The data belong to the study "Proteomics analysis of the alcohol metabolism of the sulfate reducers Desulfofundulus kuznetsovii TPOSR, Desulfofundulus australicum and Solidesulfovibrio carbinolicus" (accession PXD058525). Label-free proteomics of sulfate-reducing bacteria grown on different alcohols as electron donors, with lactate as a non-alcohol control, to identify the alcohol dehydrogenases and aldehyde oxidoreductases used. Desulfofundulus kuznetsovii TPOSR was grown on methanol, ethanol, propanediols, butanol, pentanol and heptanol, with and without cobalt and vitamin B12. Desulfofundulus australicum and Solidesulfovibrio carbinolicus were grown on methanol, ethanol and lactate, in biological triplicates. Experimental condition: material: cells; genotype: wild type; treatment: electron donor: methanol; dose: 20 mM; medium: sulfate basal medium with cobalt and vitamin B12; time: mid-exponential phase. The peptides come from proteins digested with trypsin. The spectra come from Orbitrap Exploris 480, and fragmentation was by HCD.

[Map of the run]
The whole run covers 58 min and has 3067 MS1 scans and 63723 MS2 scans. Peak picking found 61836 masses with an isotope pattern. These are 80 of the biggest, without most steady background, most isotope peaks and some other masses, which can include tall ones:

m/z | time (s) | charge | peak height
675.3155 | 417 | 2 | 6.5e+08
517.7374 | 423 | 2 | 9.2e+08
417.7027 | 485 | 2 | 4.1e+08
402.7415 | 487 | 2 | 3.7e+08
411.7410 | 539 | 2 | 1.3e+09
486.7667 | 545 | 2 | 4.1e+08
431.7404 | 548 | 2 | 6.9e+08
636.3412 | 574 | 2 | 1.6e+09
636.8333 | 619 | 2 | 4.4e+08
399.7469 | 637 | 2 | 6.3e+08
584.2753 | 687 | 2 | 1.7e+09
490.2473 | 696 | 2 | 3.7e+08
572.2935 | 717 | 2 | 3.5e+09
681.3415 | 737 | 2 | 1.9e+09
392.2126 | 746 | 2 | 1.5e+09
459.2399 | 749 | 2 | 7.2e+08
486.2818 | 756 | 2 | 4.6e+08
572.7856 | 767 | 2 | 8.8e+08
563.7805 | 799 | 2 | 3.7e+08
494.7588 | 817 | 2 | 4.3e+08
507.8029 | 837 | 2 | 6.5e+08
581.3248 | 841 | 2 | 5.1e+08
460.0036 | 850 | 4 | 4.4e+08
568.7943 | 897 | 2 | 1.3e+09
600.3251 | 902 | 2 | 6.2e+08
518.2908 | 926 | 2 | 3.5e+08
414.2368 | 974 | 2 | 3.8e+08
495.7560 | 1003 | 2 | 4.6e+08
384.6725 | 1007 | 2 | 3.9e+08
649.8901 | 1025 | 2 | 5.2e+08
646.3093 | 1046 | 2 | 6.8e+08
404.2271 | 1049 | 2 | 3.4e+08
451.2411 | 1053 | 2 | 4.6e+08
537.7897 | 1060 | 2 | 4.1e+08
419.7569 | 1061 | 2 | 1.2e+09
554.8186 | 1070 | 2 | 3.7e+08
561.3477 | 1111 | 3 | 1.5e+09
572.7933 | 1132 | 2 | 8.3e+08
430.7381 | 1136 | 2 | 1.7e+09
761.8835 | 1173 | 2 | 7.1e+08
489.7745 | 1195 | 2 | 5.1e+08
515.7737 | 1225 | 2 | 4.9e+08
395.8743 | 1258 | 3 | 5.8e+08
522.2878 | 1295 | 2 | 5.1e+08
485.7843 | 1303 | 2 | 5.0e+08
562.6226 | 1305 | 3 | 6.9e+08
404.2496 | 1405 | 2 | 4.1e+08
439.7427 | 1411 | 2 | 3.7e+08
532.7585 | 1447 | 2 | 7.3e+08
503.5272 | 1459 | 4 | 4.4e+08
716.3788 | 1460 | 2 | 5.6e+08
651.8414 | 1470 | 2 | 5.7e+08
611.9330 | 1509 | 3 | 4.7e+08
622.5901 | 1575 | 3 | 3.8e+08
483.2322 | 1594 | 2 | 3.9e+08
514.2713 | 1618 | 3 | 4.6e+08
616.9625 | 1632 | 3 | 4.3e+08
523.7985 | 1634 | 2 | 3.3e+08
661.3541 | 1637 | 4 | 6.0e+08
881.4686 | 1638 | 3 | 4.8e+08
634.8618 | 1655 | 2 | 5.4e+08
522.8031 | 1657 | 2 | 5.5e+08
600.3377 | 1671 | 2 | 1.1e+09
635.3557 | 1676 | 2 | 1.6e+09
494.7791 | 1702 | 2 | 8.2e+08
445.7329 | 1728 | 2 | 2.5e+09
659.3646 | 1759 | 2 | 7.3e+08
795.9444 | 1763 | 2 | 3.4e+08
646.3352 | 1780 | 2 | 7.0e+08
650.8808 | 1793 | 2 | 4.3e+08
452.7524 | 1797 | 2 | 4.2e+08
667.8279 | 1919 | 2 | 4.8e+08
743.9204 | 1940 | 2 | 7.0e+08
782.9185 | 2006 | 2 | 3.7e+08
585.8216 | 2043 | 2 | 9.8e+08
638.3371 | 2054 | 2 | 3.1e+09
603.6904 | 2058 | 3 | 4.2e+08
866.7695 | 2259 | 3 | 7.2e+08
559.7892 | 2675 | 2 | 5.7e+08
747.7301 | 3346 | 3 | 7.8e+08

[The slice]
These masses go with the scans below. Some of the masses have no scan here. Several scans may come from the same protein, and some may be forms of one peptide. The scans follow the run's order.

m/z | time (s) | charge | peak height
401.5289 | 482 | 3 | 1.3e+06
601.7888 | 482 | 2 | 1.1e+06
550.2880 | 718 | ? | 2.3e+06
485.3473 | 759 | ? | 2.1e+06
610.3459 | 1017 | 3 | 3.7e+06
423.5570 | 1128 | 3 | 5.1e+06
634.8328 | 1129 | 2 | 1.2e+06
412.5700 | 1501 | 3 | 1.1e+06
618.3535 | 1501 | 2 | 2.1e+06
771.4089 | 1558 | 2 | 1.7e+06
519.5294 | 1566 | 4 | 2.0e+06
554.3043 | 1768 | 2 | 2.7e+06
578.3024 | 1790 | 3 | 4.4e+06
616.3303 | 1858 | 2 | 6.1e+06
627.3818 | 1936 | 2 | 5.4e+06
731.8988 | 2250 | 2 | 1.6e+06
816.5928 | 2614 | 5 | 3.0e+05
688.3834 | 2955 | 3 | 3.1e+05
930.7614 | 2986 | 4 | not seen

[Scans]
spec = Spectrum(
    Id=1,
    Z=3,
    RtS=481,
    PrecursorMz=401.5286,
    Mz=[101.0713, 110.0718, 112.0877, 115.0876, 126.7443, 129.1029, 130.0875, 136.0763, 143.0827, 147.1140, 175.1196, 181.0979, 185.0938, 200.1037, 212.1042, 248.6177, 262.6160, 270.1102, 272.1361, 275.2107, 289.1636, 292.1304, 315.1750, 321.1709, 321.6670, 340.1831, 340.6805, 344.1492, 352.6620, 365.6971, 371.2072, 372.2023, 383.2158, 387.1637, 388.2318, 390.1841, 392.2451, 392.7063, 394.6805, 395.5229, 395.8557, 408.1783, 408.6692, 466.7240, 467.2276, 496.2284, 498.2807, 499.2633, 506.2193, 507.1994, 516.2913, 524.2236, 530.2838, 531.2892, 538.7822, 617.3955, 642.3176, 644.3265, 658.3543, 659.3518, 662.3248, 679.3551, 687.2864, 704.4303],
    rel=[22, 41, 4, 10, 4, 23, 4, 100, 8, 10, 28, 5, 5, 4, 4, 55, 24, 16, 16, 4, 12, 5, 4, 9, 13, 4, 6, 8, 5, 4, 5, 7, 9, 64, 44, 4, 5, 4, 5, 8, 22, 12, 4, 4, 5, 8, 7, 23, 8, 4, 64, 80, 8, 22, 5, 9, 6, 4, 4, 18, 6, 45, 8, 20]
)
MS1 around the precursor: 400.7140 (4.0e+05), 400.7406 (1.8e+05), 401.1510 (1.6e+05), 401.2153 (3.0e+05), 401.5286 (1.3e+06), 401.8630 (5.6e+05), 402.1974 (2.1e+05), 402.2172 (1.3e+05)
ID: RDDHYQVNR
Conf.: 99%
Assigned peaks:
- y1, 175.1196
- y2, 289.1636
- y3, 388.2318
- y4, 516.2913
- y5, 679.3551
- y5++, 340.1831
- b2, 272.1361
- b3, 387.1637
- b4, 524.2236
- b4++, 262.6160
- b5, 687.2864
- b5++, 344.1492
- b6++, 408.1783
- y3-NH3, 371.2072
- y4-H2O, 498.2807
- y4-NH3, 499.2633
- y5-NH3, 662.3248
- b4-NH3, 507.1994
- a4, 496.2284
- parent-H2O+++, 395.5229
- parent-NH3+++, 395.8557
- int. YQ, 292.1304
- Q immonium, 101.0713
- H immonium, 110.0718
- R-NH3 immonium, 112.0877
- Y immonium, 136.0763

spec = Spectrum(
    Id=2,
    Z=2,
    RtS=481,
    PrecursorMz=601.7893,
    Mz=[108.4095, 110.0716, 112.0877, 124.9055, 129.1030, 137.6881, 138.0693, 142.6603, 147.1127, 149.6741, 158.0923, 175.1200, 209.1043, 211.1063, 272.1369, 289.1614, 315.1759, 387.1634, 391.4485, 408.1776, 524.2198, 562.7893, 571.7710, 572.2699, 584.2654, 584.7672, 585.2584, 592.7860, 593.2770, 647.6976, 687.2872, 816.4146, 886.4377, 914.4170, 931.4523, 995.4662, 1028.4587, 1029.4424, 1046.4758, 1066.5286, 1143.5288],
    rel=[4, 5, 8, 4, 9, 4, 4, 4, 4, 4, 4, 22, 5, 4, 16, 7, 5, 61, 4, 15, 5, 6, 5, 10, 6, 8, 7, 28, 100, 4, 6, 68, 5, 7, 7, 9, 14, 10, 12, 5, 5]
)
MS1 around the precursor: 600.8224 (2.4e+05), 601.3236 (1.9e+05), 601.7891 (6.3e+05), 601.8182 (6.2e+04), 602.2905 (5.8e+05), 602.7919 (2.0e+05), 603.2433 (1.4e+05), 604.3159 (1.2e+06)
Same neutral mass as scan 1, in a different charge state and at about the same time. The peaks in common include scan 1's b2, b3, b4, b5, b6++, y1 and y2.
ID: RDDHYQVNR
Conf.: 99%
Assigned peaks:
- y1, 175.1200
- y2, 289.1614
- y6, 816.4146
- y8, 1046.4758
- b2, 272.1369
- b3, 387.1634
- b4, 524.2198
- b5, 687.2872
- b6++, 408.1776
- b7, 914.4170
- b8, 1028.4587
- y1-NH3, 158.0923
- y8-NH3, 1029.4424
- parent-H2O++, 592.7860
- parent-NH3++, 593.2770
- H immonium, 110.0716
- R-NH3 immonium, 112.0877

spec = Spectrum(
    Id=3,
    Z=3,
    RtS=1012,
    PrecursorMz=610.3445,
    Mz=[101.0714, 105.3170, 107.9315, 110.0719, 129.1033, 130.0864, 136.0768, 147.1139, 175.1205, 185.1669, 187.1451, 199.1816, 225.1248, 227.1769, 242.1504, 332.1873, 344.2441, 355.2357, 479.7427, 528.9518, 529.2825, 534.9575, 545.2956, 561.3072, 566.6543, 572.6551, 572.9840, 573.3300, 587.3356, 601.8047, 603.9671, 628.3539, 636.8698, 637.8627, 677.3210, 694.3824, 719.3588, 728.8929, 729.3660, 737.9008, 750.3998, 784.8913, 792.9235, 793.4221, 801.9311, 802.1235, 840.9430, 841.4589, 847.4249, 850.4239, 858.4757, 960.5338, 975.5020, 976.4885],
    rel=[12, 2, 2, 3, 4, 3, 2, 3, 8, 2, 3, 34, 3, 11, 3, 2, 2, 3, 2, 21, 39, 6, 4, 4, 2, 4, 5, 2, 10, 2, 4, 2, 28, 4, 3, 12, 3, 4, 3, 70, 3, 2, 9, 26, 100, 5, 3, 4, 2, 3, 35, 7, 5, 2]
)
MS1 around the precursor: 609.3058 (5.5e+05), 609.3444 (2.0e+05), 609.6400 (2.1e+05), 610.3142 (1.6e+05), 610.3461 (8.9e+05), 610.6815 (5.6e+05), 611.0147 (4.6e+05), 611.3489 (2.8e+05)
ID: ILQSDVGRPISHLTHR
Conf.: 99%
Assigned peaks:
- y1, 175.1205
- y5++, 332.1873
- y6, 750.3998
- y8, 960.5338
- y10++, 587.3356
- y11++, 636.8698
- y12++, 694.3824
- y13++, 737.9008
- y14++, 801.9311
- y14+++, 534.9575
- y15++, 858.4757
- b2, 227.1769
- b3, 355.2357
- y11-NH3++, 628.3539
- y13-H2O++, 728.8929
- y14-H2O++, 792.9235
- y14-NH3++, 793.4221
- a2, 199.1816
- int. LQ, 242.1504
- Q immonium, 101.0714
- H immonium, 110.0719

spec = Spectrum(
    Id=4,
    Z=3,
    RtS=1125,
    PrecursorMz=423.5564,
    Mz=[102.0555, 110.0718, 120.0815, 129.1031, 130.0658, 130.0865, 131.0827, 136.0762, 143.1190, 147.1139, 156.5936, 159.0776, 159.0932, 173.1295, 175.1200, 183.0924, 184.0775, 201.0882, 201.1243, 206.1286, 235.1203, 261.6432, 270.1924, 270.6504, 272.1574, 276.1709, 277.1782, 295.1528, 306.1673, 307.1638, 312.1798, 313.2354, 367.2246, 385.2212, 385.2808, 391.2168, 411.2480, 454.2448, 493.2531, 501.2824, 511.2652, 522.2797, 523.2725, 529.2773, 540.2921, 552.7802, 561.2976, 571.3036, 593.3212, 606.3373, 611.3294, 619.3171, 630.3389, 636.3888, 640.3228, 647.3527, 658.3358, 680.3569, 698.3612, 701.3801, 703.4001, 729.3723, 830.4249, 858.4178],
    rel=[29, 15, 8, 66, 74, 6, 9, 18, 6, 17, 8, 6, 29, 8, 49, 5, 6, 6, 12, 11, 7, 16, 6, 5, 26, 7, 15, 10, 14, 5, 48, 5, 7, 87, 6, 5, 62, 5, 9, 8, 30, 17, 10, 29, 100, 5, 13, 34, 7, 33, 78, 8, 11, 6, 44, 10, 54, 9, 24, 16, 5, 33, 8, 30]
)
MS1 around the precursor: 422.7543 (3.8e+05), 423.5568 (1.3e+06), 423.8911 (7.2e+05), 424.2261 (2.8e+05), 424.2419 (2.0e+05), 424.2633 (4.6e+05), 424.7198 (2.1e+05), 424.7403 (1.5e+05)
ID: RLDWSAEVHR
Conf.: 99%
Assigned peaks:
- y1, 175.1200
- y2, 312.1798
- y2++, 156.5936
- y3, 411.2480
- y3++, 206.1286
- y4, 540.2921
- y4++, 270.6504
- y5, 611.3294
- y5++, 306.1673
- y6, 698.3612
- b2, 270.1924
- b3, 385.2212
- b4, 571.3036
- b5, 658.3358
- b6, 729.3723
- b7, 858.4178
- y2-NH3, 295.1528
- y4-H2O, 522.2797
- y4-H2O++, 261.6432
- y5-H2O, 593.3212
- y6-H2O, 680.3569
- b5-H2O, 640.3228
- a5, 630.3389
- a6, 701.3801
- a7, 830.4249
- int. SA-CO, 131.0827
- int. SA, 159.0776
- int. AE, 201.0882
- E immonium, 102.0555
- H immonium, 110.0718
- W immonium, 159.0932

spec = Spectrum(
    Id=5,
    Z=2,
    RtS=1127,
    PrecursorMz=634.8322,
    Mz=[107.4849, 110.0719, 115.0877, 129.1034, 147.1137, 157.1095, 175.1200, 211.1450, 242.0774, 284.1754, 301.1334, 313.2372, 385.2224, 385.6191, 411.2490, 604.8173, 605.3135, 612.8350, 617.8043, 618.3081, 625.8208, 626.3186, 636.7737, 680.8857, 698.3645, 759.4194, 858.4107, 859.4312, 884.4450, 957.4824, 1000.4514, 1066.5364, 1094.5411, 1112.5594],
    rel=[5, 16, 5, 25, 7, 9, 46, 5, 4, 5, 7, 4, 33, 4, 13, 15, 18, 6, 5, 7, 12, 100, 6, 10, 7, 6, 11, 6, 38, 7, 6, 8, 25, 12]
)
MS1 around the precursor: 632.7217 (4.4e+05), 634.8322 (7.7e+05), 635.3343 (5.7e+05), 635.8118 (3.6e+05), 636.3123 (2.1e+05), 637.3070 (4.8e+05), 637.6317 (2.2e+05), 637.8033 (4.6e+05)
The same neutral mass as scan 4, in a different charge state and at about the same time. The peaks in common include scan 4's b3, b7, y1, y3 and y6.
ID: RLDWSAEVHR
Conf.: 99%
Assigned peaks:
- y1, 175.1200
- y3, 411.2490
- y6, 698.3645
- y7, 884.4450
- y9, 1112.5594
- b3, 385.2224
- b7, 858.4107
- b8, 957.4824
- b9, 1094.5411
- y1-H2O, 157.1095
- parent-H2O++, 625.8208
- parent-NH3++, 626.3186
- H immonium, 110.0719

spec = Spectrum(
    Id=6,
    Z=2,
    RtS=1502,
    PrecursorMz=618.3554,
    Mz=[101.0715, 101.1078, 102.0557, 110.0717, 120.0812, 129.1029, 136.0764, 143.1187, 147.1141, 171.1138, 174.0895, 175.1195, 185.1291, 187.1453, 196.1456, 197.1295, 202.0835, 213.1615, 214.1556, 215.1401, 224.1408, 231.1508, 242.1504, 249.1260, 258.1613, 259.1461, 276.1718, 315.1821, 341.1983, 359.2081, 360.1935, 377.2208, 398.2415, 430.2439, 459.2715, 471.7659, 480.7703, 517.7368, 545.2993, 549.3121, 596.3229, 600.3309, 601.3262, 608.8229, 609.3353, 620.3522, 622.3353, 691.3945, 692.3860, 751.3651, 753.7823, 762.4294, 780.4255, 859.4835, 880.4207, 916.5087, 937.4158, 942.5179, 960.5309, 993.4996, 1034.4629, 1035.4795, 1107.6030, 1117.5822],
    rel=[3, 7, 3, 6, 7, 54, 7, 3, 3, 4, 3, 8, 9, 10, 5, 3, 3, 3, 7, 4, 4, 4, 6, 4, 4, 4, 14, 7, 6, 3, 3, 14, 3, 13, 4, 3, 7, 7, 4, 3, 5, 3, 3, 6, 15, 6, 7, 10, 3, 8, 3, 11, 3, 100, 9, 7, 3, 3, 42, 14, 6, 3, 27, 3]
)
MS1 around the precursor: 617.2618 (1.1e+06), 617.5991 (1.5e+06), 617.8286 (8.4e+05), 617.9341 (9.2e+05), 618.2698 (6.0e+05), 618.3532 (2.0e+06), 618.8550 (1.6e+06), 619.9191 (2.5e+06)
ID: KFTPAAANIFR
Conf.: 99%
Assigned peaks:
- y1, 175.1195
- y4, 549.3121
- y5, 620.3522
- y6, 691.3945
- y7, 762.4294
- y8, 859.4835
- y8++, 430.2439
- y9, 960.5309
- y9++, 480.7703
- y10, 1107.6030
- b2, 276.1718
- b3, 377.2208
- y9-H2O, 942.5179
- y9-H2O++, 471.7659
- b2-H2O, 258.1613
- b2-NH3, 259.1461
- b3-H2O, 359.2081
- b3-NH3, 360.1935
- a1, 101.1078
- int. FT, 249.1260
- F immonium, 120.0812

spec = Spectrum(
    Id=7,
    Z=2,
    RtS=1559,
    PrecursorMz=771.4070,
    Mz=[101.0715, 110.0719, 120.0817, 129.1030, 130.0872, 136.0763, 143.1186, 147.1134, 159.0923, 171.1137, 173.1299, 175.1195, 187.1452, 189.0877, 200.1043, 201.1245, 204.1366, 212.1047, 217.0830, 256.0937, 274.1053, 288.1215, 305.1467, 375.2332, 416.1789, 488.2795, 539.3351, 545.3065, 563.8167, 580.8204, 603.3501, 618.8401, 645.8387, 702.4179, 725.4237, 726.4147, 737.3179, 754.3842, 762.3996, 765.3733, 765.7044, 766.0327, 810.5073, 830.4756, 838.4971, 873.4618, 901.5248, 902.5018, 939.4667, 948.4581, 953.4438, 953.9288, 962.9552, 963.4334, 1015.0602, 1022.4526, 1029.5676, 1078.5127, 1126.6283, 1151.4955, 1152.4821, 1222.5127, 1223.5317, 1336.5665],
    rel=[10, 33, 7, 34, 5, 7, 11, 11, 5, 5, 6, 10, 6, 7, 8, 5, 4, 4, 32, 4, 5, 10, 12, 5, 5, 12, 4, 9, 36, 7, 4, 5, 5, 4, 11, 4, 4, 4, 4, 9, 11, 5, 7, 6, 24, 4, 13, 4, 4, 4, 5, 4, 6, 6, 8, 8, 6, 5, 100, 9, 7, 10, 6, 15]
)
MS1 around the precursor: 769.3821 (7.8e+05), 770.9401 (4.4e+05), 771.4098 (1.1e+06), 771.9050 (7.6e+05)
ID: SEAQPGAAQVLDISR
Conf.: 99%
Assigned peaks:
- y1, 175.1195
- y3, 375.2332
- y5, 603.3501
- y6, 702.4179
- y7, 830.4756
- y8, 901.5248
- y10, 1029.5676
- y11, 1126.6283
- y11++, 563.8167
- b2, 217.0830
- b3, 288.1215
- b4, 416.1789
- b10, 939.4667
- y12-H2O++, 618.8401
- a2, 189.0877
- parent-H2O++, 762.3996
- int. GAA, 200.1043
- Q immonium, 101.0715

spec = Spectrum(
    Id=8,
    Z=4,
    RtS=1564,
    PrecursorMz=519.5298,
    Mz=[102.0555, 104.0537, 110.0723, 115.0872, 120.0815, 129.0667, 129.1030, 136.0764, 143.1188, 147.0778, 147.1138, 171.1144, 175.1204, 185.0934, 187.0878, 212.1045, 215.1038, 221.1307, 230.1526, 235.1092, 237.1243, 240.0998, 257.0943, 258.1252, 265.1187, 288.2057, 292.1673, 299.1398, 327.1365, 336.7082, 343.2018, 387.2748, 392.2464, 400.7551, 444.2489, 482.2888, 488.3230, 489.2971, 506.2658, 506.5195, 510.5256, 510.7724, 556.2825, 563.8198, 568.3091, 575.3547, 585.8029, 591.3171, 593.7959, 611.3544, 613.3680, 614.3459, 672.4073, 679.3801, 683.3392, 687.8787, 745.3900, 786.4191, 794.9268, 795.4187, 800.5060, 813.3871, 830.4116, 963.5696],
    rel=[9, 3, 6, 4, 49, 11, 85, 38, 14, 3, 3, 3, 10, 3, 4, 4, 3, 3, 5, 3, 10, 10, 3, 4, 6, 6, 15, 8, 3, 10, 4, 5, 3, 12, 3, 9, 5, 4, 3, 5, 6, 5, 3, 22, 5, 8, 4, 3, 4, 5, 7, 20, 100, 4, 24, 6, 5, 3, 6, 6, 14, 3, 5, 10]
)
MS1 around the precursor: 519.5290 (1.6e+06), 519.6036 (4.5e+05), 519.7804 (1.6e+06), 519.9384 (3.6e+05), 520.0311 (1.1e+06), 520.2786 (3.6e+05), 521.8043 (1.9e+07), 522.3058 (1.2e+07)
ID: EQTKVDFTYYKPSTVLR
Conf.: 99%
Assigned peaks:
- y1, 175.1204
- y2, 288.2057
- y3, 387.2748
- y4, 488.3230
- y5, 575.3547
- y6, 672.4073
- y6++, 336.7082
- y7, 800.5060
- y7++, 400.7551
- y8, 963.5696
- y8++, 482.2888
- y9++, 563.8198
- y10++, 614.3459
- y11++, 687.8787
- y12++, 745.3900
- y13++, 794.9268
- y7-NH3++, 392.2464
- y13-NH3++, 786.4191
- b2-H2O, 240.0998
- b5-H2O, 568.3091
- b6-H2O, 683.3392
- b7-H2O, 830.4116
- a1, 102.0555
- int. PS, 185.0934
- int. VD, 215.1038
- int. TK, 230.1526
- int. TY-CO, 237.1243
- int. TY, 265.1187
- int. YK, 292.1673
- int. YY-CO, 299.1398
- int. YY, 327.1365
- int. KVD, 343.2018
- int. TKVD, 444.2489
- int. TYYK, 556.2825
- F immonium, 120.0815
- Y immonium, 136.0764

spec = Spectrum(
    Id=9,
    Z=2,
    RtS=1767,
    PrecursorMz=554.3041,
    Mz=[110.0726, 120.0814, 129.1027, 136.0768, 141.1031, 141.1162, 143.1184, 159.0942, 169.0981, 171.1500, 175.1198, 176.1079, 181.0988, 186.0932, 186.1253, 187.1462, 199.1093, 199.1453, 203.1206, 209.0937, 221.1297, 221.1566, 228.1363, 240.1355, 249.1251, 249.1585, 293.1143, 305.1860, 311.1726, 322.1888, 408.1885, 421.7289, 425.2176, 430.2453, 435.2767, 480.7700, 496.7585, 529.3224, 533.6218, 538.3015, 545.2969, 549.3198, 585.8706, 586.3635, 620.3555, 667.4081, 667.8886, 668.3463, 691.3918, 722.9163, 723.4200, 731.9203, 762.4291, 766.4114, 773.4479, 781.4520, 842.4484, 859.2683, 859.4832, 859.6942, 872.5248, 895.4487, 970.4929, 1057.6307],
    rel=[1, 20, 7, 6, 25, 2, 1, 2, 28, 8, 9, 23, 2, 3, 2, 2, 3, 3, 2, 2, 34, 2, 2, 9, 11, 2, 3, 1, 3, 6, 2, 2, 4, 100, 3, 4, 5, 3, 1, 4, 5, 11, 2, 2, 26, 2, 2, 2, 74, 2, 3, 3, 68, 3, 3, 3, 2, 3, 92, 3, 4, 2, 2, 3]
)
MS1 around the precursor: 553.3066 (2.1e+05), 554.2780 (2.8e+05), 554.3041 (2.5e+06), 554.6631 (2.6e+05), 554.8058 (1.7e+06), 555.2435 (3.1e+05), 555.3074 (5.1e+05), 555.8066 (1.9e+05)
Compared with scan 6, this peptide measures about 128.10 Da lighter. The peaks in common include that scan's y1, y4, y5, y6, y7, y8, y8++ and y9++. Shifted by that mass: scan 6's b3 to 249.1251 (b2 here).
ID: FTPAAANIFR
Conf.: 99%
Assigned peaks:
- y1, 175.1198
- y2, 322.1888
- y3, 435.2767
- y4, 549.3198
- y5, 620.3555
- y6, 691.3918
- y7, 762.4291
- y8, 859.4832
- y8++, 430.2453
- y9++, 480.7700
- b2, 249.1251
- y8-NH3++, 421.7289
- a2, 221.1297
- parent-H2O++, 545.2969
- int. PA-CO, 141.1031
- int. PA, 169.0981
- int. TP-H2O, 181.0988
- int. TP, 199.1093
- int. NI, 228.1363
- int. PAA, 240.1355
- int. PAAA, 311.1726
- int. PAAAN, 425.2176
- int. PAAANI, 538.3015
- F immonium, 120.0814

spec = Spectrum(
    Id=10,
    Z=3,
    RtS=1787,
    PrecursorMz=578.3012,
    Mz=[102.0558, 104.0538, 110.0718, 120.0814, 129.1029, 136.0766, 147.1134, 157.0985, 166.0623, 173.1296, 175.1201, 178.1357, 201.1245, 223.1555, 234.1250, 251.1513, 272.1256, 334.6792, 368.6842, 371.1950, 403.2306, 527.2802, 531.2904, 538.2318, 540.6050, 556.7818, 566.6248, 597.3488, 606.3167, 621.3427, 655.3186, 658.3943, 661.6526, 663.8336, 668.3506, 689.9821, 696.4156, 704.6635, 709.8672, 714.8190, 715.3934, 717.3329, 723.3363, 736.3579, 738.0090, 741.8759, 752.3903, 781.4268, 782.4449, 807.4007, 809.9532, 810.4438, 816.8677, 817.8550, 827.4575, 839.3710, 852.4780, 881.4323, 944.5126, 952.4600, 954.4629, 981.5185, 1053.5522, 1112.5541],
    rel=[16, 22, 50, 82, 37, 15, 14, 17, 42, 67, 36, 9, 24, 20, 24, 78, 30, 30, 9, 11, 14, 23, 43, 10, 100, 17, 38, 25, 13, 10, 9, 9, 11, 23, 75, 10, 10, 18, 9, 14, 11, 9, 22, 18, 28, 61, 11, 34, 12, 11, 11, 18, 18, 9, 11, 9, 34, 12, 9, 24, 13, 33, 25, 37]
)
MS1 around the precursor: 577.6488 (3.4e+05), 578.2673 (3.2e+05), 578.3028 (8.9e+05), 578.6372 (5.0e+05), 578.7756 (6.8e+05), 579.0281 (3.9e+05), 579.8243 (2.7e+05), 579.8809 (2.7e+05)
ID: LHGVDVMEALHQVER
Conf.: 99%
Assigned peaks:
- y1, 175.1201
- y3, 403.2306
- y4, 531.2904
- y5, 668.3506
- y5++, 334.6792
- y6, 781.4268
- y7, 852.4780
- y8, 981.5185
- y9, 1112.5541
- y9++, 556.7818
- y10++, 606.3167
- y11++, 663.8336
- y13++, 741.8759
- y14+++, 540.6050
- b2, 251.1513
- b6, 621.3427
- b8, 881.4323
- b9, 952.4600
- y11-NH3++, 655.3186
- a2, 223.1555
- int. GV-CO, 129.1029
- int. GV, 157.0985
- int. GVD, 272.1256
- int. GVDV, 371.1950
- E immonium, 102.0558
- M immonium, 104.0538
- H immonium, 110.0718

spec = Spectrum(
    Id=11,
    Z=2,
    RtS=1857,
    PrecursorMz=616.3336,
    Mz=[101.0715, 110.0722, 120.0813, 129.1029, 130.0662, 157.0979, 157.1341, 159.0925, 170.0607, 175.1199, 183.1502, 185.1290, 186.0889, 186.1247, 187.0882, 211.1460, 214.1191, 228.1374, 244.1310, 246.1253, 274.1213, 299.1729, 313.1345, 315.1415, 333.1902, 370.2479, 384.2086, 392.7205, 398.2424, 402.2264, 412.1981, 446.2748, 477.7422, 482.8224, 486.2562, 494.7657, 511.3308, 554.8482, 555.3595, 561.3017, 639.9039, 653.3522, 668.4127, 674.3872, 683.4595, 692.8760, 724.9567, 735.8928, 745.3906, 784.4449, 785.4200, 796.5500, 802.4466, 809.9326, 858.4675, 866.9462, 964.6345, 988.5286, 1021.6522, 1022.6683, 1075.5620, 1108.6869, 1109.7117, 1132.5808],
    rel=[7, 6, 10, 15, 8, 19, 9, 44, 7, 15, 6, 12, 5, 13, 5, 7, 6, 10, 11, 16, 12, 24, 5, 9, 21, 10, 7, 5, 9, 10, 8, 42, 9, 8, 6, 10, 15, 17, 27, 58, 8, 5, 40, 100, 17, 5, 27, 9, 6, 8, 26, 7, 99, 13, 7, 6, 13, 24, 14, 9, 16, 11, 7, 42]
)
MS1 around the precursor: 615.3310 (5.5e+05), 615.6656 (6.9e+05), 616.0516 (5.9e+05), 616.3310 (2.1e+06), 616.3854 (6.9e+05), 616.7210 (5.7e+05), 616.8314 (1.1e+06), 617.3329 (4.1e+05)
ID: VGSWQLDLGTR
Conf.: 90%
Assigned peaks:
- y1, 175.1199
- y3, 333.1902
- y4, 446.2748
- y5, 561.3017
- y6, 674.3872
- y7, 802.4466
- y8, 988.5286
- y8++, 494.7657
- y9, 1075.5620
- y10, 1132.5808
- b2, 157.0979
- b3, 244.1310
- y7-NH3, 785.4200
- y7-H2O++, 392.7205
- y8-NH3++, 486.2562
- b4-H2O, 412.1981
- a2, 129.1029
- int. SW-CO, 246.1253
- int. SW, 274.1213
- Q immonium, 101.0715
- W immonium, 159.0925
Apparently also in the isolation window: LANVIGGLSGPAIKPVALR, charge 3, m/z 616.05; its peaks: b2 185.1290, b3 299.1729, b4 398.2424, b5 511.3308, y6 683.4595, y7 796.5500, y9 964.6345, y10 1021.6522, y11 1108.6869

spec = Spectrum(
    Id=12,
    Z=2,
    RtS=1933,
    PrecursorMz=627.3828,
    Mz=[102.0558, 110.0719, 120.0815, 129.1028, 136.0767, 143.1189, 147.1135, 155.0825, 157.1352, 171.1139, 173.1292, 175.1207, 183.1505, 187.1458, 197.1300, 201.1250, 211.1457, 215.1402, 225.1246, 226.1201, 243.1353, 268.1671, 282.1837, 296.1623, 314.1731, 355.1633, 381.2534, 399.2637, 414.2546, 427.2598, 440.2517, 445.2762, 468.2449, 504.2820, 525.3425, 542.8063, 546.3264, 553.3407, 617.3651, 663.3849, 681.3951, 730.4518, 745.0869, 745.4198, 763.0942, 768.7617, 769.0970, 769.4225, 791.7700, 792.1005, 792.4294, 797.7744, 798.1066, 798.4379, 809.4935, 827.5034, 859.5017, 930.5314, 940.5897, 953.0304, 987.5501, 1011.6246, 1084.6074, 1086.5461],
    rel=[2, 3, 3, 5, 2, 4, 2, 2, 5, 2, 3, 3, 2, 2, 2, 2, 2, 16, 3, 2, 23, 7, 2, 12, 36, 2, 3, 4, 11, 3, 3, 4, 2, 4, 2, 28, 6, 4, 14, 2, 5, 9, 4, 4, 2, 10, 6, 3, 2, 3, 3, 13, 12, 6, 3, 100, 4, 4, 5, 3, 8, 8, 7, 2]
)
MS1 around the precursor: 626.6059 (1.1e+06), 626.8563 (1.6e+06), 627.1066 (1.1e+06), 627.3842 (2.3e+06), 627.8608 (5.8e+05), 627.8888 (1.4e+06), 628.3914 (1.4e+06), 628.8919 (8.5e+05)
ID: ELAIPLATGLQK
Conf.: 99%
Assigned peaks:
- y1, 147.1135
- y4, 445.2762
- y5, 546.3264
- y6, 617.3651
- y7, 730.4518
- y8, 827.5034
- y8++, 414.2546
- y9, 940.5897
- y10, 1011.6246
- b2, 243.1353
- b3, 314.1731
- b4, 427.2598
- y1-H2O, 129.1028
- y8-H2O, 809.4935
- b2-H2O, 225.1246
- b3-H2O, 296.1623
- a1, 102.0558
- a2, 215.1402
- a4, 399.2637
- int. GL-CO, 143.1189
- int. GL, 171.1139
- int. IP-CO, 183.1505
- int. IP, 211.1457
- int. AIP, 282.1837
- int. PLATG, 440.2517
- int. PLATGL, 553.3407

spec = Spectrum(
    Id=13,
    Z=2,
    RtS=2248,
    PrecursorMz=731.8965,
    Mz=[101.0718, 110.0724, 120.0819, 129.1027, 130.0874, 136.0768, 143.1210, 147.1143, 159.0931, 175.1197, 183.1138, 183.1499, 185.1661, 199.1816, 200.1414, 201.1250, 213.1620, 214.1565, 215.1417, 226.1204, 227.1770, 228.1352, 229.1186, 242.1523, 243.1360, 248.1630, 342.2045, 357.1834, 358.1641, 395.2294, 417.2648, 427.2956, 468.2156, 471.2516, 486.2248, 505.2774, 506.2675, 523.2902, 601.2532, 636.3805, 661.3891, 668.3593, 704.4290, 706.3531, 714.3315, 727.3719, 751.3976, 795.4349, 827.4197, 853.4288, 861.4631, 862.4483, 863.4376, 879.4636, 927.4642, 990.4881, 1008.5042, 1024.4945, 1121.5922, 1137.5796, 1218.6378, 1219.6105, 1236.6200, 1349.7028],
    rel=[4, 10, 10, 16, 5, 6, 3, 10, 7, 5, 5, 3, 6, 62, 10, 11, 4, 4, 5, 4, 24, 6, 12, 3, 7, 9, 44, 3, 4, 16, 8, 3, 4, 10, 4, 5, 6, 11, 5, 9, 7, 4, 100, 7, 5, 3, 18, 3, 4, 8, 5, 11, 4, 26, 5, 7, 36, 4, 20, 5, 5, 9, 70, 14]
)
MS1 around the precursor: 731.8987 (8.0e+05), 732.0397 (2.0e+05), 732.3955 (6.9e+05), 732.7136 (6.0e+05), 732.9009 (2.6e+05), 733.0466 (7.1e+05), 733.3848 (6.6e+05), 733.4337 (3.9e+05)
ID: ILDLEQDLQFTK
Conf.: 99%
Assigned peaks:
- y1, 147.1143
- y2, 248.1630
- y3, 395.2294
- y4, 523.2902
- y5, 636.3805
- y6, 751.3976
- y7, 879.4636
- y8, 1008.5042
- y9, 1121.5922
- y10, 1236.6200
- y11, 1349.7028
- b2, 227.1770
- b3, 342.2045
- b7, 827.4197
- y1-H2O, 129.1027
- y1-NH3, 130.0874
- y4-H2O, 505.2774
- y4-NH3, 506.2675
- y8-H2O, 990.4881
- a2, 199.1816
- int. LD-CO, 201.1250
- int. LQ-CO, 214.1565
- int. LE-CO, 215.1417
- int. LD, 229.1186
- int. LQ, 242.1523
- int. LE, 243.1360
- int. DLE, 358.1641
- int. LDLE, 471.2516
- int. DLEQ, 486.2248
- Q immonium, 101.0718
- F immonium, 120.0819

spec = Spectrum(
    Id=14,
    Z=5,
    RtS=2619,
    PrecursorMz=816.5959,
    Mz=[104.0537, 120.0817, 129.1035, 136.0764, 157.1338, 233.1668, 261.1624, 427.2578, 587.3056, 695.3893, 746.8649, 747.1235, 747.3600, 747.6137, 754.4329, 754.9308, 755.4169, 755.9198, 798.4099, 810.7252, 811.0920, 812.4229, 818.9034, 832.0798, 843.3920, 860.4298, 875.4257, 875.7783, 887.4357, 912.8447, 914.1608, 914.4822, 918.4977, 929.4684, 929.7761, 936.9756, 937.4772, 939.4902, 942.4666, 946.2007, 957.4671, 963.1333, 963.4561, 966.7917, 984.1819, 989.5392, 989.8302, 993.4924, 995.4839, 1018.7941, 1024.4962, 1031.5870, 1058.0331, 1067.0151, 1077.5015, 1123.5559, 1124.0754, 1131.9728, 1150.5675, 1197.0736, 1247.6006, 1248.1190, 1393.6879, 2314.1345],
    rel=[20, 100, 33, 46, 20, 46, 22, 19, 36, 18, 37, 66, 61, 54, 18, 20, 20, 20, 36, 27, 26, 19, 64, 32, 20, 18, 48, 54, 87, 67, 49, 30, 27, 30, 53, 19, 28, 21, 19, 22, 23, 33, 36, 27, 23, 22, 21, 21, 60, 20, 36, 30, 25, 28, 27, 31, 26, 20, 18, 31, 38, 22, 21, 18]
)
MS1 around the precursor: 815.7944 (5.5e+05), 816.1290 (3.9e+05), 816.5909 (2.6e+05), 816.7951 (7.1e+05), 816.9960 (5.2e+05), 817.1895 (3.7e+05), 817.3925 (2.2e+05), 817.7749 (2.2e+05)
ID: IFGTDPETFSPTYETFMELVHPEDRETVDKTYQR
Conf.: 90%
Assigned peaks:
- y5, 695.3893
- y13++, 818.9034
- y14++, 887.4357
- y15++, 936.9756
- y17++, 1058.0331
- y18++, 1123.5559
- y19++, 1197.0736
- y20++, 1247.6006
- y20+++, 832.0798
- y23+++, 963.1333
- y24+++, 995.4839
- y25+++, 1024.4962
- b2, 261.1624
- y11-NH3, 1393.6879
- b8-H2O, 843.3920
- b10-H2O, 1077.5015
- a2, 233.1668
- M immonium, 104.0537
- F immonium, 120.0817
- Y immonium, 136.0764
- y15++ 13C, 937.4772

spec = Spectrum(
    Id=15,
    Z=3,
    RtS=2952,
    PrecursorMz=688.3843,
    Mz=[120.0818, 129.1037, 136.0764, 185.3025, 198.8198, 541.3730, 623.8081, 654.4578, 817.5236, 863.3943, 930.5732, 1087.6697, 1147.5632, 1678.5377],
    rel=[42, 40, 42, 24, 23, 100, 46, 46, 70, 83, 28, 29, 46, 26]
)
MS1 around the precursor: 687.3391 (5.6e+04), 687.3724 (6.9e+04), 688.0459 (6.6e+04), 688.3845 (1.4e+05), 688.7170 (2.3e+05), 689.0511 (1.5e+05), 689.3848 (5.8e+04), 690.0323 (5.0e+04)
ID: DRDVFTELGNVYLPALLK
Conf.: 90%
Assigned peaks:
- y5, 541.3730
- y6, 654.4578
- y7, 817.5236
- b7, 863.3943
- b11++, 623.8081
- y1-H2O, 129.1037
- F immonium, 120.0818
- Y immonium, 136.0764

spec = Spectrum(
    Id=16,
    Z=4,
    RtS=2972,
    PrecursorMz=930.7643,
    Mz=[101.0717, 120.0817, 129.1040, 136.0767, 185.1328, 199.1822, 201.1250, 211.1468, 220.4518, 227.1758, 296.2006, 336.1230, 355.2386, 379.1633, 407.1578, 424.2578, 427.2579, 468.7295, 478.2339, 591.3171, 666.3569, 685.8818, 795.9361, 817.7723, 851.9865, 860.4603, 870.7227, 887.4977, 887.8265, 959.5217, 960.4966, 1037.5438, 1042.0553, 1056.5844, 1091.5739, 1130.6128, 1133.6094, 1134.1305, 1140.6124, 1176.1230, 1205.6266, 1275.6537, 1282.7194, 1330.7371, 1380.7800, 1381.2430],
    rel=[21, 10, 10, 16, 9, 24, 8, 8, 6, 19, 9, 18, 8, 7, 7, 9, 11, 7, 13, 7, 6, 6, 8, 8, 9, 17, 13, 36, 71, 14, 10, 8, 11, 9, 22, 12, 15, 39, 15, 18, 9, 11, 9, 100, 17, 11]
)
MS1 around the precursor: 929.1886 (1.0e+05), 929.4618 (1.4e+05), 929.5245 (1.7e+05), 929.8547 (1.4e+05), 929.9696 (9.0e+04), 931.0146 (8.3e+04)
ID: LLQSLAGDYVPLVAVVNEHHELLHLVGESEGLLR
Conf.: 60%
Assigned peaks:
- y8, 860.4603
- y9, 959.5217
- y20++, 1140.6124
- y21++, 1176.1230
- y24++, 1330.7371
- y24+++, 887.4977
- b2, 227.1758
- b3, 355.2386
- b25++, 1381.2430
- b4-H2O, 424.2578
- a2, 199.1822
- int. GDY, 336.1230
- int. AGDY, 407.1578
- Q immonium, 101.0717
- Y immonium, 136.0767
- y24+++ 13C, 887.8265

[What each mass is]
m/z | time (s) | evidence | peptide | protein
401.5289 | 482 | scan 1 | RDDHYQVNR | Chemotaxis protein CheR (A0A4P6HIU2)
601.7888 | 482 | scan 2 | RDDHYQVNR | Chemotaxis protein CheR (A0A4P6HIU2)
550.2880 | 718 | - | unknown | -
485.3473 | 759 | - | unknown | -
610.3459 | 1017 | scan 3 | ILQSDVGRPISHLTHR | Chemotaxis protein CheR (A0A4P6HIU2)
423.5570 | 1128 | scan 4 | RLDWSAEVHR | Chemotaxis protein CheR (A0A4P6HIU2)
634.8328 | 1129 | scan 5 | RLDWSAEVHR | Chemotaxis protein CheR (A0A4P6HIU2)
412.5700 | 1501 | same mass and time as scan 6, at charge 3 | KFTPAAANIFR | Chemotaxis protein CheR (A0A4P6HIU2)
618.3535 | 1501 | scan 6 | KFTPAAANIFR | Chemotaxis protein CheR (A0A4P6HIU2)
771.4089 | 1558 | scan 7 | SEAQPGAAQVLDISR | Chemotaxis protein CheR (A0A4P6HIU2)
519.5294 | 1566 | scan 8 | EQTKVDFTYYKPSTVLR | Chemotaxis protein CheR (A0A4P6HIU2)
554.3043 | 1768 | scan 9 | FTPAAANIFR | Chemotaxis protein CheR (A0A4P6HIU2)
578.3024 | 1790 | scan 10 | LHGVDVMEALHQVER | Chemotaxis protein CheR (A0A4P6HIU2)
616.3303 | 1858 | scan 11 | VGSWQLDLGTR | Chemotaxis protein CheR (A0A4P6HIU2)
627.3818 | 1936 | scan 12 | ELAIPLATGLQK | Chemotaxis protein CheR (A0A4P6HIU2)
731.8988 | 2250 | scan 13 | ILDLEQDLQFTK | Chemotaxis protein CheR (A0A4P6HIU2)
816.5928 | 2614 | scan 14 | IFGTDPETFSPTYETFMELVHPEDRETVDKTYQR | Chemotaxis protein CheR (A0A4P6HIU2)
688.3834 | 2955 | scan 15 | DRDVFTELGNVYLPALLK | Chemotaxis protein CheR (A0A4P6HIU2)
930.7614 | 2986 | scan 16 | LLQSLAGDYVPLVAVVNEHHELLHLVGESEGLLR (uncertain) | Chemotaxis protein CheR (A0A4P6HIU2), if the peptide is right

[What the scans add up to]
- Scans 1, 2, 3, 4, 5, 6, 7, 8, 9, 10, 11, 12, 13, 14 and 15: 13 peptides of Chemotaxis protein CheR (C3Y92_04150, A0A4P6HIU2, Solidesulfovibrio carbinolicus). These scans cover residues 227-243, 288-305, 385-393, 573-584, 637-651, 657-668, 756-797 and 864-918 of its 1142 residues. Scan 16 may belong here too.